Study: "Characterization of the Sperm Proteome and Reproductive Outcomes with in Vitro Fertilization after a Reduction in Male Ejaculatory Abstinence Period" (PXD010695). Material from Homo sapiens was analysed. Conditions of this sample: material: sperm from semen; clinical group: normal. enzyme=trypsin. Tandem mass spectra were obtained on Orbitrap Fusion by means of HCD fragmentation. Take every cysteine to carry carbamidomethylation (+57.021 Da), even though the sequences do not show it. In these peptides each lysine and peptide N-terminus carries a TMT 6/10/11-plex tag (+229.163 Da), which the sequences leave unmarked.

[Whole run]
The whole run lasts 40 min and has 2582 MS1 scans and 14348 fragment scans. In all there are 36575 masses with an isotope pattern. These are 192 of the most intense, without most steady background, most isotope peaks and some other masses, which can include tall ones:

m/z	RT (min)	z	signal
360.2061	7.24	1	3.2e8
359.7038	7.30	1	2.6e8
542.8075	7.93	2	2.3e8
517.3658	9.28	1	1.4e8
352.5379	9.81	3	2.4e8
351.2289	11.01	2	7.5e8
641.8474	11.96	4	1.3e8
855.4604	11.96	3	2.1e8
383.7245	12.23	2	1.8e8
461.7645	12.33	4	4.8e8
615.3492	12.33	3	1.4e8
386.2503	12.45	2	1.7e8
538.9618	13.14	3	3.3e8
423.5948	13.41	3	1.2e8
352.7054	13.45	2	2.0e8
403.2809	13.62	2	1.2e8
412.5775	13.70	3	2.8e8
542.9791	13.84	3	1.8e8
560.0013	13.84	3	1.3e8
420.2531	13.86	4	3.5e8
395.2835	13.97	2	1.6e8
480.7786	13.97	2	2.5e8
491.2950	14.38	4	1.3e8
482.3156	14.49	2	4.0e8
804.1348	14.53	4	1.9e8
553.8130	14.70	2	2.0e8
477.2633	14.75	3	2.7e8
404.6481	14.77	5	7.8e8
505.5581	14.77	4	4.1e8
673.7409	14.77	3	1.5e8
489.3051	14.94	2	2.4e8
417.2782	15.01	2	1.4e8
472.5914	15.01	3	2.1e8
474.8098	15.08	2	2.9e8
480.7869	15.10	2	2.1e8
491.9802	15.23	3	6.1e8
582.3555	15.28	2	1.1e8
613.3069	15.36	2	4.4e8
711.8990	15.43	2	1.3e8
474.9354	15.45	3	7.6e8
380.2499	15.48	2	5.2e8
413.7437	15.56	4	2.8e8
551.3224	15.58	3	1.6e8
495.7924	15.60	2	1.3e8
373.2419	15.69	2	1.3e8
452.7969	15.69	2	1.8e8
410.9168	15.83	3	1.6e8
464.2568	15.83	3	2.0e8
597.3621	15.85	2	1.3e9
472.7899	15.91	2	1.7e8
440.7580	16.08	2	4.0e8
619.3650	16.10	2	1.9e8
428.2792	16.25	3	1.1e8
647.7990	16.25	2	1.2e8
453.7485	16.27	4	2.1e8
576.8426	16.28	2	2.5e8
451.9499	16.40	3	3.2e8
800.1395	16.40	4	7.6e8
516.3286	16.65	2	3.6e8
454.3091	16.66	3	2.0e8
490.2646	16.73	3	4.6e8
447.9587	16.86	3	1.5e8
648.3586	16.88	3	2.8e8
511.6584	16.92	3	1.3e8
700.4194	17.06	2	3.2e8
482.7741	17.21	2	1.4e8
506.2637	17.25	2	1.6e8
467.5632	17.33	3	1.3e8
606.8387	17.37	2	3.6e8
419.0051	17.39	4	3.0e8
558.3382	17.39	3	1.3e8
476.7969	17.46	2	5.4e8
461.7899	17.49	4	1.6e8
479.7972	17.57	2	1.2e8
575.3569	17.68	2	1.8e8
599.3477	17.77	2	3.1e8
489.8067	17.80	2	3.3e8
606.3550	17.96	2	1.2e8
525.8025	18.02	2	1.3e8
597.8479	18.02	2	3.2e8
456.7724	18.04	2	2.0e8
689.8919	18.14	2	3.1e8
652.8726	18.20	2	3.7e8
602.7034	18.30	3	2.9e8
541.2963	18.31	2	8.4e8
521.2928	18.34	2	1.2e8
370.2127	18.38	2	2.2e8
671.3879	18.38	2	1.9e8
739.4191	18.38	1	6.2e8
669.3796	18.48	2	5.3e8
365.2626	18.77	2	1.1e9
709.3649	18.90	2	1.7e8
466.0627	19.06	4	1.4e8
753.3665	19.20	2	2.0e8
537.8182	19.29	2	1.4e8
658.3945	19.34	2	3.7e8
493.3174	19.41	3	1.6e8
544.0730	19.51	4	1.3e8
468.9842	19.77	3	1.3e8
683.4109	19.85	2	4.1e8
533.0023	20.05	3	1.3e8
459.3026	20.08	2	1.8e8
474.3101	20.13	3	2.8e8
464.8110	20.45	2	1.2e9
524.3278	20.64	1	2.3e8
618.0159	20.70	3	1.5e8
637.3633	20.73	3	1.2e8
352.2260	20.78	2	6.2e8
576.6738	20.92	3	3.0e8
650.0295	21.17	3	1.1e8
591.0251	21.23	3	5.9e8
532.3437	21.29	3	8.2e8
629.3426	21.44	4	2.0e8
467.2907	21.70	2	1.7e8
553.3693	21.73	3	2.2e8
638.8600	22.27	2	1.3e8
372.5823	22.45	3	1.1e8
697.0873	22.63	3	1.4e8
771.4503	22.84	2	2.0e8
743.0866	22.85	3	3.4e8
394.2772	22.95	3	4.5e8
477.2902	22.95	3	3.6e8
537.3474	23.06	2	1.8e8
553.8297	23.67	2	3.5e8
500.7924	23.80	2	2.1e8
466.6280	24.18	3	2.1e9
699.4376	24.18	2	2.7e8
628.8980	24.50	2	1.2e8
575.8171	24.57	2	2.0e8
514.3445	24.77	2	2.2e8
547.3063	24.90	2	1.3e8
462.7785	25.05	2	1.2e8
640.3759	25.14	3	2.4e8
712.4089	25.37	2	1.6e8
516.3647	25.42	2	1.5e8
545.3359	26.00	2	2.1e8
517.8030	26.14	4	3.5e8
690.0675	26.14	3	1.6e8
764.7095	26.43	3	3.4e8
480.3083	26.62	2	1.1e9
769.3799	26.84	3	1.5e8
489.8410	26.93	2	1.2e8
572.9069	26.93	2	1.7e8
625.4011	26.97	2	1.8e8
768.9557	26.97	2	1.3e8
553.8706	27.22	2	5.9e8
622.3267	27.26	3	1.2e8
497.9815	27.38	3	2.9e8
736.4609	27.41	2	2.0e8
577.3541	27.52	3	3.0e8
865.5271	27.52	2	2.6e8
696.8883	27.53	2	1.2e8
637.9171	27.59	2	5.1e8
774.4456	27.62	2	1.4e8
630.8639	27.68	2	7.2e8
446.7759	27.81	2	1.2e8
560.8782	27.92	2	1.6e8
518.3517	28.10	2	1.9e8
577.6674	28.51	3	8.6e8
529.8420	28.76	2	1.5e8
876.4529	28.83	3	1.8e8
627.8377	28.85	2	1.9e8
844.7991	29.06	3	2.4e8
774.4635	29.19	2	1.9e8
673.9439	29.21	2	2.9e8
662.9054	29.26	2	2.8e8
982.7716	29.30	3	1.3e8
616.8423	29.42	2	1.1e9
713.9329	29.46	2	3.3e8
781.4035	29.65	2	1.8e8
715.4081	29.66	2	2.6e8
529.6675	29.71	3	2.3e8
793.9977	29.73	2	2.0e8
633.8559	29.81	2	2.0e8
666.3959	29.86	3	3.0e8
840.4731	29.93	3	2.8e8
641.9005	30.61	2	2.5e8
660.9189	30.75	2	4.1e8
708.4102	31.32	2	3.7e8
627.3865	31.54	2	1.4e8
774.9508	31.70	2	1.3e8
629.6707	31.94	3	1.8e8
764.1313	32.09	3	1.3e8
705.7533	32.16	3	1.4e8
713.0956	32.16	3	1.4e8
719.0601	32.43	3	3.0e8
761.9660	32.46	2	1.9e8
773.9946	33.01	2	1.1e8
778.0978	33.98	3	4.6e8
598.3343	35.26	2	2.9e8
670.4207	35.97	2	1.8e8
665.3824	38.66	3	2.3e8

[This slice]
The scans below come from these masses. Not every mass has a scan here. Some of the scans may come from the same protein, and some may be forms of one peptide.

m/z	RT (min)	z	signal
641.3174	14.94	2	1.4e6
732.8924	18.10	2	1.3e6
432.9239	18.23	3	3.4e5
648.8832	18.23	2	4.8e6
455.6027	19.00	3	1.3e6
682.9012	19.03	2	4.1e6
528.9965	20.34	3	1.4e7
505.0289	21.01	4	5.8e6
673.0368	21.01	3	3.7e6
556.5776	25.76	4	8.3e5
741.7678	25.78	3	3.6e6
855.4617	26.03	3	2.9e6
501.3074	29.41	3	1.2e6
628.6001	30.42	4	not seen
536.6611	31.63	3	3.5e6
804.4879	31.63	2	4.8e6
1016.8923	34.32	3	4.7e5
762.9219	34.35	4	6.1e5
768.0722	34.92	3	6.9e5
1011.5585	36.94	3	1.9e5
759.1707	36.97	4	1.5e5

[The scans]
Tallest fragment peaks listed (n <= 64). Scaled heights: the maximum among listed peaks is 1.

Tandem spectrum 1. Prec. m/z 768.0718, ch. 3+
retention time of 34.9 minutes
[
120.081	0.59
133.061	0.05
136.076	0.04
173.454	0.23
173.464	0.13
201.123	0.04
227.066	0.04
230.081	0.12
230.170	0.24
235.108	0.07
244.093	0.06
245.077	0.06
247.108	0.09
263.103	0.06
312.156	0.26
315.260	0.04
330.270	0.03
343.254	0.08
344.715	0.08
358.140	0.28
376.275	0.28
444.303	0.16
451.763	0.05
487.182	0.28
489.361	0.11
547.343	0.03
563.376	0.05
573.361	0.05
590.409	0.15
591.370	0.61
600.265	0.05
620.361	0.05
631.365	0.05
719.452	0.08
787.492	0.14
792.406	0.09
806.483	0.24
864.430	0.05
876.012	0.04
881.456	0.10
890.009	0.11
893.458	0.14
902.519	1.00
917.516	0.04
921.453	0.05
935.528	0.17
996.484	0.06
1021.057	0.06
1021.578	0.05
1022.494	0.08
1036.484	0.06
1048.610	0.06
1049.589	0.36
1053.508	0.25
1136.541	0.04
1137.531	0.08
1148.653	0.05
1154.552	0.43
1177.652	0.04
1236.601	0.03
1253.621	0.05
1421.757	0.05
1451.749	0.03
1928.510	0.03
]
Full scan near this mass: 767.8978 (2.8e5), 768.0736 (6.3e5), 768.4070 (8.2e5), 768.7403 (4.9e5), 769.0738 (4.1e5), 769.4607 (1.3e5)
Candidates, best first:
* ITFPVDFVTGDKFDEN	confident, 99%
Protein: Phosphoglycerate kinase 2 (PGK2, P07205)
Marked peaks:
imm F: 120.081
y1: 133.061
internal VT: 201.123
cleaved tag: 230.170
internal DF-CO: 235.108
y2-H2O: 244.093
y2-NH3: 245.077
internal DF: 263.103
internal PVD: 312.156
a1: 315.260
b1: 343.254
b2: 444.303
a3: 563.376
b3-H2O: 573.361
b3: 591.370
internal DKF: 620.361
internal TGDK: 631.365
b5: 787.492
y5-NH3: 864.430
y5: 881.456
b12^2: 890.009
b6: 902.519
y6: 996.484
b14^2: 1021.057
y7-NH3: 1036.484
b7: 1049.589
y7: 1053.508
y8-H2O: 1136.541
y8-NH3: 1137.531
b8: 1148.653
y8: 1154.552
y9-NH3: 1236.601
y9: 1253.621
b11: 1421.757

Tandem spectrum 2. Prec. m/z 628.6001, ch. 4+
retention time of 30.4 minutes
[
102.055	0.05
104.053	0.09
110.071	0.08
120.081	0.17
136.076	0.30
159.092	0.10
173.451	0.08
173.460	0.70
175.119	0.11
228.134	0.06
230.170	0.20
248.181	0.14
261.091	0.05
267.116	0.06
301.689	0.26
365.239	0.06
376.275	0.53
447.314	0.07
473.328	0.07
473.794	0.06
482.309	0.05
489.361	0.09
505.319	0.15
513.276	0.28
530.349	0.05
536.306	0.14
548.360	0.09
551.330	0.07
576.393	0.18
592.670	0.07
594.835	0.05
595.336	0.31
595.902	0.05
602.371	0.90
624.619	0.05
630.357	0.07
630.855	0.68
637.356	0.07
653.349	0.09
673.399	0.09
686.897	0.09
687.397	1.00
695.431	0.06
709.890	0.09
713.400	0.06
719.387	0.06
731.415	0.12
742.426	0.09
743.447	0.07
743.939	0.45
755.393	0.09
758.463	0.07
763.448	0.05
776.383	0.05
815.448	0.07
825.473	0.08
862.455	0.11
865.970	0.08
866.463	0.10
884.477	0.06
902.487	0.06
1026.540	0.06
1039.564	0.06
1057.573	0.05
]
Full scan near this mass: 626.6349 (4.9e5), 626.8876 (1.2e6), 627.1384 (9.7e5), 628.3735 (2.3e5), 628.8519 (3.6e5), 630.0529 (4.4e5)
Candidates, best first:
* KMIDAGDALIYMEPEK	confident, 99%
Protein: Leucine--tRNA ligase, cytoplasmic (LARS1, Q9P2J5)
Marked peaks:
imm E: 102.055
imm M: 104.053
imm Y: 136.076
cleaved tag: 230.170
internal ME: 261.091
y3^2: 301.689
y1: 376.275
b4^2: 473.794
y2: 505.319
b7^2: 595.336
y3: 602.371
b8^2: 630.855
y9-NH3^2: 653.349
b9^2: 687.397
y4-H2O: 713.400
y4: 731.415
b10^2: 743.939
b11^2: 825.473
y5: 862.455

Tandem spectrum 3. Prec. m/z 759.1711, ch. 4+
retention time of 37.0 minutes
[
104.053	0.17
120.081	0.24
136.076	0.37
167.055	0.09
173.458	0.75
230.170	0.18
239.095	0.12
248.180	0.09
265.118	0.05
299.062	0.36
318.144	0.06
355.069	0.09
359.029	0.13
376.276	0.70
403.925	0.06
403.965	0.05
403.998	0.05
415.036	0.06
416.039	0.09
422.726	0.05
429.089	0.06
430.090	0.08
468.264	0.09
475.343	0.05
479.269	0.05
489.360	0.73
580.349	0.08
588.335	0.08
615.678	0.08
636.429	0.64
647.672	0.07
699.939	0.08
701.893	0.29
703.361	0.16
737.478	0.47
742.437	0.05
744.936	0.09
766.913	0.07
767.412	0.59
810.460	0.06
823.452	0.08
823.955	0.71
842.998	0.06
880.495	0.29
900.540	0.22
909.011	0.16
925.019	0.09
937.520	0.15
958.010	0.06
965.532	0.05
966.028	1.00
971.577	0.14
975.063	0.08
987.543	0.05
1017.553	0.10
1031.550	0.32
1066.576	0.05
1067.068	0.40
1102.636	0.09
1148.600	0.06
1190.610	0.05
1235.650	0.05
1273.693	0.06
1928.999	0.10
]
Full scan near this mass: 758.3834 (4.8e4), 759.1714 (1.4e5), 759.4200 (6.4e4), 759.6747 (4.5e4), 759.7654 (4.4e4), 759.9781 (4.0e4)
Candidates, best first:
* NMLDKVNEMIIGGGMAYTFLK selected as M+1	confident, 99%
Protein: Phosphoglycerate kinase 2 (PGK2, P07205)
Marked peaks:
imm M: 104.053
imm F: 120.081
imm Y: 136.076
cleaved tag: 230.170
internal YT: 265.118
y1: 376.276
y2: 489.360
b6^2: 580.349
b3: 588.335
y3: 636.429
b8^2: 701.893
b4: 703.361
y4: 737.478
b9^2: 767.412
b10^2: 823.955
b11^2: 880.495
y5: 900.540
b12^2: 909.011
b13^2: 937.520
b14^2: 966.028
y6: 971.577
b15^2: 1031.550
b16^2: 1067.068
b17^2: 1148.600
b18-NH3^2: 1190.610
y10: 1273.693

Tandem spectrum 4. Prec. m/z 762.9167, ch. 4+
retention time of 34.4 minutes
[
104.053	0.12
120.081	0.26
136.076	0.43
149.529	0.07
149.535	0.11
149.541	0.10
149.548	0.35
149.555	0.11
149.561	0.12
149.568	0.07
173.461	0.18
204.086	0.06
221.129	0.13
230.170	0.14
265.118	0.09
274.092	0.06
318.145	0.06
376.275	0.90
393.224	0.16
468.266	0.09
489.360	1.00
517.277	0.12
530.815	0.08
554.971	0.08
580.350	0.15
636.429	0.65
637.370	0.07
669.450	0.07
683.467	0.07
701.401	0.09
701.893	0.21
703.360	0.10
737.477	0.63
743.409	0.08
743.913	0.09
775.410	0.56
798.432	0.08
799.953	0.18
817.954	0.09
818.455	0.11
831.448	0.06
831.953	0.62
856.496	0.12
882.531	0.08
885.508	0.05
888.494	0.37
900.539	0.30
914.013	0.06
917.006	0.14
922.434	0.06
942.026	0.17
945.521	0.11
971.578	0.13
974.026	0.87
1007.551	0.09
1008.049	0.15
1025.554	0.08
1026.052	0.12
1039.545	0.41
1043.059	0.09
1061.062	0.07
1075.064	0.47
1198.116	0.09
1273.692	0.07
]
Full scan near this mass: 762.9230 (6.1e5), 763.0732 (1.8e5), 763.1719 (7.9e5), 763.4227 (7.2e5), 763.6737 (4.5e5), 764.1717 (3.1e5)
Candidates, best first:
* NMLDKVNEM[Oxidation]IIGGGMAYTFLK	confident, 99%
Protein: Phosphoglycerate kinase 2 (PGK2, P07205)
Marked peaks:
imm M: 104.053
imm F: 120.081
imm Y: 136.076
cleaved tag: 230.170
internal YT: 265.118
y1: 376.275
y2: 489.360
b5^2: 530.815
b6^2: 580.350
y3: 636.429
b7^2: 637.370
b8^2: 701.893
b4: 703.360
y4: 737.477
b9^2: 775.410
b10^2: 831.953
y5-H2O: 882.531
b11^2: 888.494
y5: 900.539
b12^2: 917.006
b13^2: 945.521
y6: 971.578
b14^2: 974.026
b15^2: 1039.545
b16^2: 1075.064
b18-H2O^2: 1198.116
y10: 1273.692

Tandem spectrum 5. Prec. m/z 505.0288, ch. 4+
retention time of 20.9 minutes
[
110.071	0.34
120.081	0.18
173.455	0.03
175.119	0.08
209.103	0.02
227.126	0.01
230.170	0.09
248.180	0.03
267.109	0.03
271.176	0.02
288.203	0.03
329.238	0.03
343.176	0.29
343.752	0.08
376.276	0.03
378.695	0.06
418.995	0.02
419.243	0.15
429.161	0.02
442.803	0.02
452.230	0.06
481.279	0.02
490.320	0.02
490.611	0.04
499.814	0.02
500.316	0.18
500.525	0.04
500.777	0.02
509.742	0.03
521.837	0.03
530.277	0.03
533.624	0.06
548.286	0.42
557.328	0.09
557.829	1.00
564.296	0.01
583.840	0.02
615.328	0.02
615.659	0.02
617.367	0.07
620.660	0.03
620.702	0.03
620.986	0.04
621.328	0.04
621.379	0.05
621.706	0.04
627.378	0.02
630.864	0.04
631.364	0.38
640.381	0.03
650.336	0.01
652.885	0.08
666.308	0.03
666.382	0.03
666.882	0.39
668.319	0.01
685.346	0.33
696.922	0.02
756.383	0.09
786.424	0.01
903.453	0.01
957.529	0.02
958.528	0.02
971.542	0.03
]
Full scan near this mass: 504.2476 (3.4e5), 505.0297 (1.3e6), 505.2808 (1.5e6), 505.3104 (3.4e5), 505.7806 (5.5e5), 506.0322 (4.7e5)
Candidates, best first:
* VKPTDDFAHEMIR	confident, 99%
Protein: Kinesin-like protein KIF9 (KIF9, Q9HAQ2)
Marked peaks:
imm H: 110.071
imm F: 120.081
y1: 175.119
internal AH: 209.103
cleaved tag: 230.170
internal HE: 267.109
y2-NH3: 271.176
y2: 288.203
b1: 329.238
y5^2: 343.176
b2^2: 343.752
y6^2: 378.695
y3: 419.243
internal PTDD: 429.161
b4^2: 442.803
y7^2: 452.230
b9^3: 490.611
b5^2: 500.316
precursor-H2O^4: 500.525
precursor-NH3^4: 500.777
y8^2: 509.742
y4-H2O: 530.277
b10^3: 533.624
y4: 548.286
b6^2: 557.829
b7^2: 631.364
y11^2: 666.308
b8^2: 666.882
y5-NH3: 668.319
y5: 685.346
y6: 756.383
y7: 903.453

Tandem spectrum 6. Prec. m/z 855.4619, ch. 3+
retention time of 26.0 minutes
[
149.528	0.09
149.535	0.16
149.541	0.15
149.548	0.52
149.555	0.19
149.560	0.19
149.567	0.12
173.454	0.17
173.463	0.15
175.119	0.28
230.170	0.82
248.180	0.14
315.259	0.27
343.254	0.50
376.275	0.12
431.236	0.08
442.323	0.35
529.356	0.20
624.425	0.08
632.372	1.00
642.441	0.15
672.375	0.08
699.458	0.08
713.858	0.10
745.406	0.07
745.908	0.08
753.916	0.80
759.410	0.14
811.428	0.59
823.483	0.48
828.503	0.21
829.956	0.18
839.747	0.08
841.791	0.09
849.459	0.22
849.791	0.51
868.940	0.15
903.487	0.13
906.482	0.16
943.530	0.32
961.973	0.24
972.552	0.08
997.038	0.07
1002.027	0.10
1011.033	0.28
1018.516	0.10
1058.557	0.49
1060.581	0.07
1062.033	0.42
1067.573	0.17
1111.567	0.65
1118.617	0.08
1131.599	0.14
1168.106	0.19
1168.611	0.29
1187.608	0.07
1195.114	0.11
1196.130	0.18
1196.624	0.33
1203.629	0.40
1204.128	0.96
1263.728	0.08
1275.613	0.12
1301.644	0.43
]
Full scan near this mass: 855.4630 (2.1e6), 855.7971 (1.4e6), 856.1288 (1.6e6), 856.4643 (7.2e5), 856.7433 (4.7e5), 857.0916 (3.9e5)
Candidates, best first:
* IVSLGEDDQDKFSQLQQR	confident, 99%
Protein: Kinesin-like protein KIF9 (KIF9, Q9HAQ2)
Marked peaks:
y1: 175.119
cleaved tag: 230.170
a1: 315.259
b1: 343.254
y3: 431.236
b2: 442.323
b3: 529.356
b4-H2O: 624.425
y8^2: 632.372
b4: 642.441
y5: 672.375
b5: 699.458
y10-NH3^2: 745.406
y10-NH3^2 iso1: 745.908
y10^2: 753.916
y6: 759.410
y11^2: 811.428
b6: 828.503
b11^2: 829.956
precursor-H2O^3: 849.459
precursor-NH3^3: 849.791
y12^2: 868.940
b12^2: 903.487
y7: 906.482
b7: 943.530
y14^2: 961.973
b14-H2O^2: 1002.027
b14^2: 1011.033
y15^2: 1018.516
b8: 1058.557
y16^2: 1062.033
b15^2: 1067.573
y17^2: 1111.567
b16^2: 1131.599
b9-H2O: 1168.611
y8: 1263.728
b10: 1301.644

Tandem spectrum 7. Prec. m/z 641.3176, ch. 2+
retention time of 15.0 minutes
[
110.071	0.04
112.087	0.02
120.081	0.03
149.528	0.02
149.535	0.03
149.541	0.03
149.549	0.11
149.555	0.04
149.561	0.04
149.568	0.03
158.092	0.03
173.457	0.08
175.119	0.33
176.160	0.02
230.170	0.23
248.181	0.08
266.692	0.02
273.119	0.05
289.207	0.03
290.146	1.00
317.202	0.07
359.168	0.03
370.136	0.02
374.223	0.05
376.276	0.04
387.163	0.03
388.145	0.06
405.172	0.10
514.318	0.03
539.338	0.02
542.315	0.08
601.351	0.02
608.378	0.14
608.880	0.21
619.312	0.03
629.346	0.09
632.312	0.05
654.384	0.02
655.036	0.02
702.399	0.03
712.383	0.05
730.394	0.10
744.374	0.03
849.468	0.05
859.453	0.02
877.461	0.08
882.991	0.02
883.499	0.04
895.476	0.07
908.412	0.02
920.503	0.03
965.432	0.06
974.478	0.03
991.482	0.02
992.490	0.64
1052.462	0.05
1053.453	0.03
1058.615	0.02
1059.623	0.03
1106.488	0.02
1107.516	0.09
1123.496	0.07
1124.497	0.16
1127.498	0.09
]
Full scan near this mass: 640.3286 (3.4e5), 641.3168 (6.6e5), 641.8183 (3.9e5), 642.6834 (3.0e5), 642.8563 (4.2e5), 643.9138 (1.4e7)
Candidates, best first:
* SGPASTFN[Deamidated]DR	confident, 99%
Protein: Leucine--tRNA ligase, cytoplasmic (LARS1, Q9P2J5)
Marked peaks:
imm R-NH3: 112.087
imm F: 120.081
y1-NH3: 158.092
y1: 175.119
cleaved tag: 230.170
y2-NH3: 273.119
a1: 289.207
y2: 290.146
b1: 317.202
b2: 374.223
y3-H2O: 387.163
y3-NH3: 388.145
y3: 405.172
a4: 514.318
b4: 542.315
a5: 601.351
b5: 629.346
precursor-H2O^2: 632.312
a6: 702.399
b6-H2O: 712.383
b6: 730.394
a7: 849.468
b7-H2O: 859.453
b7: 877.461
y8: 908.412
y9: 965.432
b8-H2O: 974.478
b8: 992.490
b9: 1107.516

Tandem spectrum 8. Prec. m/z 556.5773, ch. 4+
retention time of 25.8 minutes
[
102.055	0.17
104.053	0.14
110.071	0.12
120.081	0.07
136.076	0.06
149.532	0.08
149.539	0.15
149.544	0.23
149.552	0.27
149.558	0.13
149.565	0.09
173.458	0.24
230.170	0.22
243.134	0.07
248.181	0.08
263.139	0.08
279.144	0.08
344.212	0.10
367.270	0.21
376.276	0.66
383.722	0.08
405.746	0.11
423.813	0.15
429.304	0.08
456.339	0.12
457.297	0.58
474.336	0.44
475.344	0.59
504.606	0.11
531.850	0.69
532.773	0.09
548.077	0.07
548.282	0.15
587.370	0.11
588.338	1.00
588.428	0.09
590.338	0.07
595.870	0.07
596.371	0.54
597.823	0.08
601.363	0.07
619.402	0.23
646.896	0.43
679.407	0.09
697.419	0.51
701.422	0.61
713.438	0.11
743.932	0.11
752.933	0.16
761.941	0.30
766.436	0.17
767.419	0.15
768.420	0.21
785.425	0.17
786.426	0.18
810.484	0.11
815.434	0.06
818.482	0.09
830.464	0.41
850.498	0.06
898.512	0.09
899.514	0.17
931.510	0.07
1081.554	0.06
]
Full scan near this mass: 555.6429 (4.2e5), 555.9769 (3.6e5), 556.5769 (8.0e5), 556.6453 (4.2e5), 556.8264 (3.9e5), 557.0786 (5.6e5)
Candidates, best first:
* NLMIETTEDTIKK	confident, 99%
Protein: RNA-binding protein 47 (RBM47, A0AV96)
Marked peaks:
imm E: 102.055
imm M: 104.053
cleaved tag: 230.170
internal IE: 243.134
b1: 344.212
y2^2: 367.270
y1: 376.276
y3^2: 423.813
a2: 429.304
b2: 457.297
y4^2: 474.336
y5^2: 531.850
y6-H2O^2: 587.370
b3: 588.338
y6^2: 596.371
y7^2: 646.896
y8^2: 697.419
b4: 701.422
y9-H2O^2: 752.933
y9^2: 761.941
y10^2: 818.482
b5: 830.464
b6: 931.510

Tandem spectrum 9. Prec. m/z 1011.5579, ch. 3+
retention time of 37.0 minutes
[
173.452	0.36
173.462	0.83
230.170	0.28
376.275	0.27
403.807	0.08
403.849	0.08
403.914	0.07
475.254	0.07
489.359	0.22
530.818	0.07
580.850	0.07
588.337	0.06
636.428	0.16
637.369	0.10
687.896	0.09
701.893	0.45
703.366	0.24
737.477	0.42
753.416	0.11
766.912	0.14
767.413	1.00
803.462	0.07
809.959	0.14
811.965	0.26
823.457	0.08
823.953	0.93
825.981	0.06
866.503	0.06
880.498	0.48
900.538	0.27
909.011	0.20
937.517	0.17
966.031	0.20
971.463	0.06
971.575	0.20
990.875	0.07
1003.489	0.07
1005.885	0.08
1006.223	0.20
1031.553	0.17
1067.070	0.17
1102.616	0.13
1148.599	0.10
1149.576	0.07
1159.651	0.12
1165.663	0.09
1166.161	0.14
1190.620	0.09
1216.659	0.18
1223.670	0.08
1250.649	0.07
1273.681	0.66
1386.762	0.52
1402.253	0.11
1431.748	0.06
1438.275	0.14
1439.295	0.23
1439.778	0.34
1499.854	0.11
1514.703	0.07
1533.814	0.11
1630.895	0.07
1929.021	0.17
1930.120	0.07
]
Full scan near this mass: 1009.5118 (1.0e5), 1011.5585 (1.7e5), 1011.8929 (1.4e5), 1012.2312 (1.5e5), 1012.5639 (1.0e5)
Compared with scan 4, this peptide measures about 15.99 Da lighter. Recurring here: scan 4's b8^2, y1, y2, y3, y4, y5, y6 and y10. Shifted by that mass, divided by the ion's charge: that scan's b9^2 to 767.413, b10^2 to 823.953, b11^2 to 880.498, b12^2 to 909.011, b13^2 to 937.517.
Candidates, best first:
* NMLDKVNEMIIGGGMAYTFLK	confident, 99%
Protein: Phosphoglycerate kinase 2 (PGK2, P07205)
Marked peaks:
cleaved tag: 230.170
y1: 376.275
b2: 475.254
y2: 489.359
b5^2: 530.818
b3: 588.337
y3: 636.428
b7^2: 637.369
b8^2: 701.893
b4: 703.366
y4: 737.477
b9^2: 767.413
b10^2: 823.953
b11^2: 880.498
y5: 900.538
b12^2: 909.011
b13^2: 937.517
b14^2: 966.031
y6: 971.575
precursor-NH3^3: 1005.885
precursor-NH3^3 iso1: 1006.223
b15^2: 1031.553
b16^2: 1067.070
y7: 1102.616
b17^2: 1148.599
y8: 1159.651
y17^2: 1165.663
y17^2 iso1: 1166.161
b18-NH3^2: 1190.620
y9: 1216.659
y10: 1273.681
y11: 1386.762
y12: 1499.854
b9: 1533.814
y13: 1630.895

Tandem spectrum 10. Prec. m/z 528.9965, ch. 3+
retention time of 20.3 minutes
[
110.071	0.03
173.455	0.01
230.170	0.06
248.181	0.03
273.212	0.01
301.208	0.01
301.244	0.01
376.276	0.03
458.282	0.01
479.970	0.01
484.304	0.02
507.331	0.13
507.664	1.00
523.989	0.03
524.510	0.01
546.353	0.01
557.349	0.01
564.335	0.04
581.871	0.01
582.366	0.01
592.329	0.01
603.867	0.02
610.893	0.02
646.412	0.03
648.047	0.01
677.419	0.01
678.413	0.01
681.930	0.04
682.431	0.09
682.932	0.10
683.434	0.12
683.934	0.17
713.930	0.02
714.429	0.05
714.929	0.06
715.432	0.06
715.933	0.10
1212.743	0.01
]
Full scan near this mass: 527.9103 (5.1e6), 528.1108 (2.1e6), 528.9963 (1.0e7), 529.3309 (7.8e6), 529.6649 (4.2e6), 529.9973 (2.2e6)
Candidates, best first:
* ASGFLM[Oxidation]KK	probable, 90%
Protein: Phosphoglycerate kinase 2 (PGK2, P07205)
Marked peaks:
cleaved tag: 230.170
a1: 273.212
b1: 301.208
y1: 376.276
precursor-CH4SO^3: 507.664
a4: 564.335
b4: 592.329

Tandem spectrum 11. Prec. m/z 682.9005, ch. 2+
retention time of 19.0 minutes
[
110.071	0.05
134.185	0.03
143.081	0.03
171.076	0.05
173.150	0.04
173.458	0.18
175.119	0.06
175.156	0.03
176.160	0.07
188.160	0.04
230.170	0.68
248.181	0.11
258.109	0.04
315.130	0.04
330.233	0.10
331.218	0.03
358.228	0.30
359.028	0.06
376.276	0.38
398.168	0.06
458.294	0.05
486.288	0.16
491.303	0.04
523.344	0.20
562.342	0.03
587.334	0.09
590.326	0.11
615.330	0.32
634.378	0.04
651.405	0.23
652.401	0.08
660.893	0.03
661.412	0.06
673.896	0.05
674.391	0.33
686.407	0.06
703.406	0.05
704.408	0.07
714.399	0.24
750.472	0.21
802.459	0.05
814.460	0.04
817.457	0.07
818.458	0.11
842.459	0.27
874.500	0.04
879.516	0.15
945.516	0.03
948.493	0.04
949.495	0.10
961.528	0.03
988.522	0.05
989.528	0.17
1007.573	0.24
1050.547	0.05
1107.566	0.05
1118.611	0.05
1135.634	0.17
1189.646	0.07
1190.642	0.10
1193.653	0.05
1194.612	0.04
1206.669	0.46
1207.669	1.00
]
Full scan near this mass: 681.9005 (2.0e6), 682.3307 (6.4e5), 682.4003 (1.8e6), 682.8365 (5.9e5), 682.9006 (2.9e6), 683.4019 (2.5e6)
Candidates, best first:
* QQEVQFK	confident, 99%
Protein: Calcium-binding and coiled-coil domain-containing protein 2 (CALCOCO2, Q13137)
Marked peaks:
cleaved tag: 230.170
internal QE: 258.109
a1: 330.233
b1: 358.228
y1: 376.276
a2: 458.294
b2: 486.288
y2: 523.344
a3: 587.334
b3: 615.330
y3-NH3: 634.378
y3: 651.405
precursor-H2O^2: 673.896
precursor-NH3^2: 674.391
a4: 686.407
b4: 714.399
y4: 750.472
a5: 814.460
b5: 842.459
y5: 879.516
a6: 961.528
b6: 989.528
y6: 1007.573

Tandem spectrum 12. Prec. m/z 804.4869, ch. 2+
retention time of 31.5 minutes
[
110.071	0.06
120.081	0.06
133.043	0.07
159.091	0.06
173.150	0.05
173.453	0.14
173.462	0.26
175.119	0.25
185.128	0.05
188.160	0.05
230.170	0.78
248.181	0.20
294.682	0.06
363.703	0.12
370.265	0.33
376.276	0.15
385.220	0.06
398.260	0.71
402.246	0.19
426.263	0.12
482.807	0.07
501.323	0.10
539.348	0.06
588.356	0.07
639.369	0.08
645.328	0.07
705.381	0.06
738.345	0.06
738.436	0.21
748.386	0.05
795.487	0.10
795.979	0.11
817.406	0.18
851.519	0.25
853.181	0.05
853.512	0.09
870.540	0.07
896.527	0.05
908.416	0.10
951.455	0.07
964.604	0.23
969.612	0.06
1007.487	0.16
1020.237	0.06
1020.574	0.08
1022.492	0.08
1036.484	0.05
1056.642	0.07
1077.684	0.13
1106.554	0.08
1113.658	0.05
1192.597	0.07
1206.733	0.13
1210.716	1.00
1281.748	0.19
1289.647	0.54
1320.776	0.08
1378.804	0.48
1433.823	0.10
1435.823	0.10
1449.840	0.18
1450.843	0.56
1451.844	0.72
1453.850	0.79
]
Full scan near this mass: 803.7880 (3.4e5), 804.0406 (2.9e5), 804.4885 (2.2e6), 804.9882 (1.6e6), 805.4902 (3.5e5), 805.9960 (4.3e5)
Candidates, best first:
* PAPGSVILLENLR	confident, 99%
Protein: Phosphoglycerate kinase 2 (PGK2, P07205)
Marked peaks:
y1: 175.119
cleaved tag: 230.170
a2: 370.265
y3-NH3: 385.220
b2: 398.260
y3: 402.246
b5: 639.369
b6: 738.436
precursor-H2O^2: 795.487
precursor-NH3^2: 795.979
b7: 851.519
y7-NH3: 853.512
y7: 870.540
b8: 964.604
y8: 969.612
y9: 1056.642
b9: 1077.684
y10: 1113.658
b10: 1206.733
y11: 1210.716
y12: 1281.748
b11: 1320.776

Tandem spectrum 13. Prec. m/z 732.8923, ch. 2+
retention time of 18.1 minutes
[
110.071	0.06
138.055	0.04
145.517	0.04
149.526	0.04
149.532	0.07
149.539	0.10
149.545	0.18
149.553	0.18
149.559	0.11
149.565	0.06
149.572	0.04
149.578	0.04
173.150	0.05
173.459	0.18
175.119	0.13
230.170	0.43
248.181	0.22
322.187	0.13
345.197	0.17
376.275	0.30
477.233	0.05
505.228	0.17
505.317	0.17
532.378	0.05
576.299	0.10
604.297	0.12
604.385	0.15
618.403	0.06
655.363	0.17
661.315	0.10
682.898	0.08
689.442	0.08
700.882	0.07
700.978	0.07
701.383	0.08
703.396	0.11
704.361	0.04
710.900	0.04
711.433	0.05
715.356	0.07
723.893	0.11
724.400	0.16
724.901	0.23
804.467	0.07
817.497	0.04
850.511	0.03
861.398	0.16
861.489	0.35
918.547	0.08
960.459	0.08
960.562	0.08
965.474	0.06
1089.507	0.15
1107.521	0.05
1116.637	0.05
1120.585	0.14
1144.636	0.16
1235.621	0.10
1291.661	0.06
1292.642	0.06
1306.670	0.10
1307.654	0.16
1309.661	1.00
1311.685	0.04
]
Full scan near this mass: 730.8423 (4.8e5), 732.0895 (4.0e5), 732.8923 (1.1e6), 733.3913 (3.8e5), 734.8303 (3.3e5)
Candidates, best first:
* DCVGAEVEK	confident, 99%
Protein: Phosphoglycerate kinase 2 (PGK2, P07205)
Marked peaks:
cleaved tag: 230.170
b1: 345.197
y1: 376.275
a2: 477.233
b2: 505.228
y2: 505.317
a3: 576.299
b3: 604.297
y3: 604.385
b4: 661.315
precursor-H2O^2: 723.893
precursor-H2O^2 iso1: 724.400
precursor-H2O^2 iso2: 724.901
y5: 804.467
b6: 861.398
y6: 861.489
b7: 960.459
y7: 960.562
b8: 1089.507
y8: 1120.585

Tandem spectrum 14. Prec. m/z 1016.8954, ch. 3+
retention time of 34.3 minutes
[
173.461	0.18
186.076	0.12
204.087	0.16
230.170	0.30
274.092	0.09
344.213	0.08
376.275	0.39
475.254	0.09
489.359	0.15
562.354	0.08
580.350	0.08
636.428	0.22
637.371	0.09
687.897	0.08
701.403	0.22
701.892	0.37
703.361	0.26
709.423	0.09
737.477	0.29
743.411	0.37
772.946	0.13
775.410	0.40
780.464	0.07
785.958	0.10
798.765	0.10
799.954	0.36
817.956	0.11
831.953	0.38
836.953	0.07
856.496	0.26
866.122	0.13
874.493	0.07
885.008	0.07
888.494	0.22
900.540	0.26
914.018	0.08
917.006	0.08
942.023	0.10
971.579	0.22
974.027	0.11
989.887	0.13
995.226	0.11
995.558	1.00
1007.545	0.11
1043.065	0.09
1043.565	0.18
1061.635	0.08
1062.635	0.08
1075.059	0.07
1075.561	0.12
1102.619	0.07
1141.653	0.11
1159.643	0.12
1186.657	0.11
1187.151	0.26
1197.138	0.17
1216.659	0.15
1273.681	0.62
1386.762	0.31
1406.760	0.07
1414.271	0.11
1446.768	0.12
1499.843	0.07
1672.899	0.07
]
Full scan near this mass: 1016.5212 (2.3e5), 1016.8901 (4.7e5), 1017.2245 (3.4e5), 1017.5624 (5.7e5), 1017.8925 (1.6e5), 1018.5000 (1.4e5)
The same neutral mass as scan 4, in a different charge state and at about the same time. Recurring here: scan 4's b16^2, y1, y2, y3, y4, y5, y6 and y10.
Candidates, best first:
* NMLDKVNEM[Oxidation]IIGGGMAYTFLK	probable, 90%
Protein: Phosphoglycerate kinase 2 (PGK2, P07205)
Marked peaks:
cleaved tag: 230.170
b1: 344.213
y1: 376.275
b2: 475.254
y2: 489.359
b6^2: 580.350
y3: 636.428
b7^2: 637.371
b8^2: 701.892
b4: 703.361
y4: 737.477
b9^2: 775.410
b10^2: 831.953
b11^2: 888.494
y5: 900.540
b12^2: 917.006
y6: 971.579
b14^2: 974.027
precursor-CH4SO^3: 995.558
b16^2: 1075.059
b16^2 iso1: 1075.561
y7: 1102.619
y8: 1159.643
y9: 1216.659
y10: 1273.681
y11: 1386.762
y12: 1499.843

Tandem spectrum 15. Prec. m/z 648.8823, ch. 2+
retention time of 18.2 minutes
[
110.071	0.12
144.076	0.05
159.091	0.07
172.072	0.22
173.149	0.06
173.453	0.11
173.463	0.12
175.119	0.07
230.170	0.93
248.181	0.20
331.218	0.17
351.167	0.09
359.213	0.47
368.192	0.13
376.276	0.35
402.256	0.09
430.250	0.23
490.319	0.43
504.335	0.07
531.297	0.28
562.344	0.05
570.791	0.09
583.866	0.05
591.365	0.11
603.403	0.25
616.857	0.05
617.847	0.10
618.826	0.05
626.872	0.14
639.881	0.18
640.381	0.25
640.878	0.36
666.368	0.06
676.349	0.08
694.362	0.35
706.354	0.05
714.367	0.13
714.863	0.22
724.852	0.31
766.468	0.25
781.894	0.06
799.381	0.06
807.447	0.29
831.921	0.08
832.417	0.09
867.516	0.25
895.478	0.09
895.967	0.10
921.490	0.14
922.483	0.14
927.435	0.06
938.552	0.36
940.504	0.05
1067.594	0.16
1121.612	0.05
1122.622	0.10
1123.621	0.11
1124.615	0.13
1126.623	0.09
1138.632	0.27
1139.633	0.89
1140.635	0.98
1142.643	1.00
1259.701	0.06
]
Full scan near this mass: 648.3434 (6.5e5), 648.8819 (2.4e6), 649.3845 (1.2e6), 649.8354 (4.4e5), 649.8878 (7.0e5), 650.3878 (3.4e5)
Candidates, best first:
* EATYINK	confident, 99%
Protein: Kinesin-like protein KIF9 (KIF9, Q9HAQ2)
Marked peaks:
cleaved tag: 230.170
a1: 331.218
b1: 359.213
y1: 376.276
a2: 402.256
b2: 430.250
y2: 490.319
b3: 531.297
y3: 603.403
precursor-H2O^2: 639.881
precursor-H2O^2 iso1: 640.381
precursor-H2O^2 iso2: 640.878
a4: 666.368
b4-H2O: 676.349
b4: 694.362
y4: 766.468
b5: 807.447
y5: 867.516
b6: 921.490
y6: 938.552

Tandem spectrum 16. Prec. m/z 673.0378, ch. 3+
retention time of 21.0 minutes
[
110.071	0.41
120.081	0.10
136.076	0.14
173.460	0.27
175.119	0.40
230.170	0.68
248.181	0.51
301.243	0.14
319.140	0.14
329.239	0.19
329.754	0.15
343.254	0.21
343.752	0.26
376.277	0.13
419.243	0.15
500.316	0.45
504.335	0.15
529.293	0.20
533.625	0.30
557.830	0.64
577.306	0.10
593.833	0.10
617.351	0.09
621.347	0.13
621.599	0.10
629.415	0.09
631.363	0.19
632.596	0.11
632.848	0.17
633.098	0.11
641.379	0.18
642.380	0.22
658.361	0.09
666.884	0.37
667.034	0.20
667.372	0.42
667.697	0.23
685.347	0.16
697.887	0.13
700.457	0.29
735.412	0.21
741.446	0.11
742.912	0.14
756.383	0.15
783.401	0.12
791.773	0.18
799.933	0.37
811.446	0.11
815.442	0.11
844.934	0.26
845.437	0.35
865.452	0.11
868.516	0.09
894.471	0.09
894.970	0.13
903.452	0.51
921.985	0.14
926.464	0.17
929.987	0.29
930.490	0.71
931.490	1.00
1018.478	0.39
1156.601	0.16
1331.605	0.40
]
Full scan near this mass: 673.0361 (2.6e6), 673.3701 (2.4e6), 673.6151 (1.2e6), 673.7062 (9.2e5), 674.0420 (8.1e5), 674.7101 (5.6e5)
The same neutral mass as scan 5, in a different charge state and at about the same time. The peaks in common include scan 5's b6^2, b7^2, b8^2, y1, y3, y5, y6 and y7.
Candidates, best first:
* VKPTDDFAHEMIR	confident, 99%
Protein: Kinesin-like protein KIF9 (KIF9, Q9HAQ2)
Marked peaks:
imm H: 110.071
imm F: 120.081
y1: 175.119
cleaved tag: 230.170
a1: 301.243
b1: 329.239
b2^2: 343.752
y3: 419.243
b5^2: 500.316
b6^2: 557.830
b7^2: 631.363
b8^2: 666.884
precursor-H2O^3: 667.034
precursor-H2O^3 iso1: 667.372
y5: 685.347
b9^2: 735.412
y6: 756.383
b10^2: 799.933
y12^2: 844.934
y12^2 iso1: 845.437
b11^2: 865.452
y7: 903.452
y8: 1018.478
y11: 1331.605

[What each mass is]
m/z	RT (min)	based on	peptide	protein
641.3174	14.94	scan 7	SGPASTFN[Deamidated]DR	LARS1
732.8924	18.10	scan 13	DCVGAEVEK	PGK2
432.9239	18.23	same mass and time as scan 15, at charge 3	EATYINK	KIF9
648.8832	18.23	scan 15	EATYINK	KIF9
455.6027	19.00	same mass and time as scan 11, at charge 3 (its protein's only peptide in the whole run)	QQEVQFK	CALCOCO2 (rests on one peptide)
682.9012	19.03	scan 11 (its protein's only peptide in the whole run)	QQEVQFK	CALCOCO2 (rests on one peptide)
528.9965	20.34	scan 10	ASGFLM[Oxidation]KK	PGK2
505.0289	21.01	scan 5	VKPTDDFAHEMIR	KIF9
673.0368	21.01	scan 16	VKPTDDFAHEMIR	KIF9
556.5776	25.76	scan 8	NLMIETTEDTIKK	RBM47
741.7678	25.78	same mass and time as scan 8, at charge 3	NLMIETTEDTIKK	RBM47
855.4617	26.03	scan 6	IVSLGEDDQDKFSQLQQR	KIF9
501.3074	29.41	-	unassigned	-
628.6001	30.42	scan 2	KMIDAGDALIYMEPEK	LARS1
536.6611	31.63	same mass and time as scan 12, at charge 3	PAPGSVILLENLR	PGK2
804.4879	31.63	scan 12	PAPGSVILLENLR	PGK2
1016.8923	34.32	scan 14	NMLDKVNEM[Oxidation]IIGGGMAYTFLK	PGK2
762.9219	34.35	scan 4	NMLDKVNEM[Oxidation]IIGGGMAYTFLK	PGK2
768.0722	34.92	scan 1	ITFPVDFVTGDKFDEN	PGK2
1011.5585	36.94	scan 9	NMLDKVNEMIIGGGMAYTFLK	PGK2
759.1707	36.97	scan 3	NMLDKVNEMIIGGGMAYTFLK selected as M+1	PGK2

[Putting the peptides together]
- Scans 1, 3, 4, 9, 10, 12, 13 and 14: 5 peptides of Phosphoglycerate kinase 2 (PGK2, P07205). These scans cover residues 98-106, 111-123, 185-192, 226-246 and 280-295 of its 417 residues.
- Scans 2 and 7: 2 peptides of Leucine--tRNA ligase, cytoplasmic (LARS1, Q9P2J5). These scans cover residues 497-512 and 786-795 of its 1176 residues.
- Scans 5, 6, 15 and 16: 3 peptides of Kinesin-like protein KIF9 (KIF9, Q9HAQ2). These scans cover residues 13-25, 264-270 and 736-753 of its 790 residues.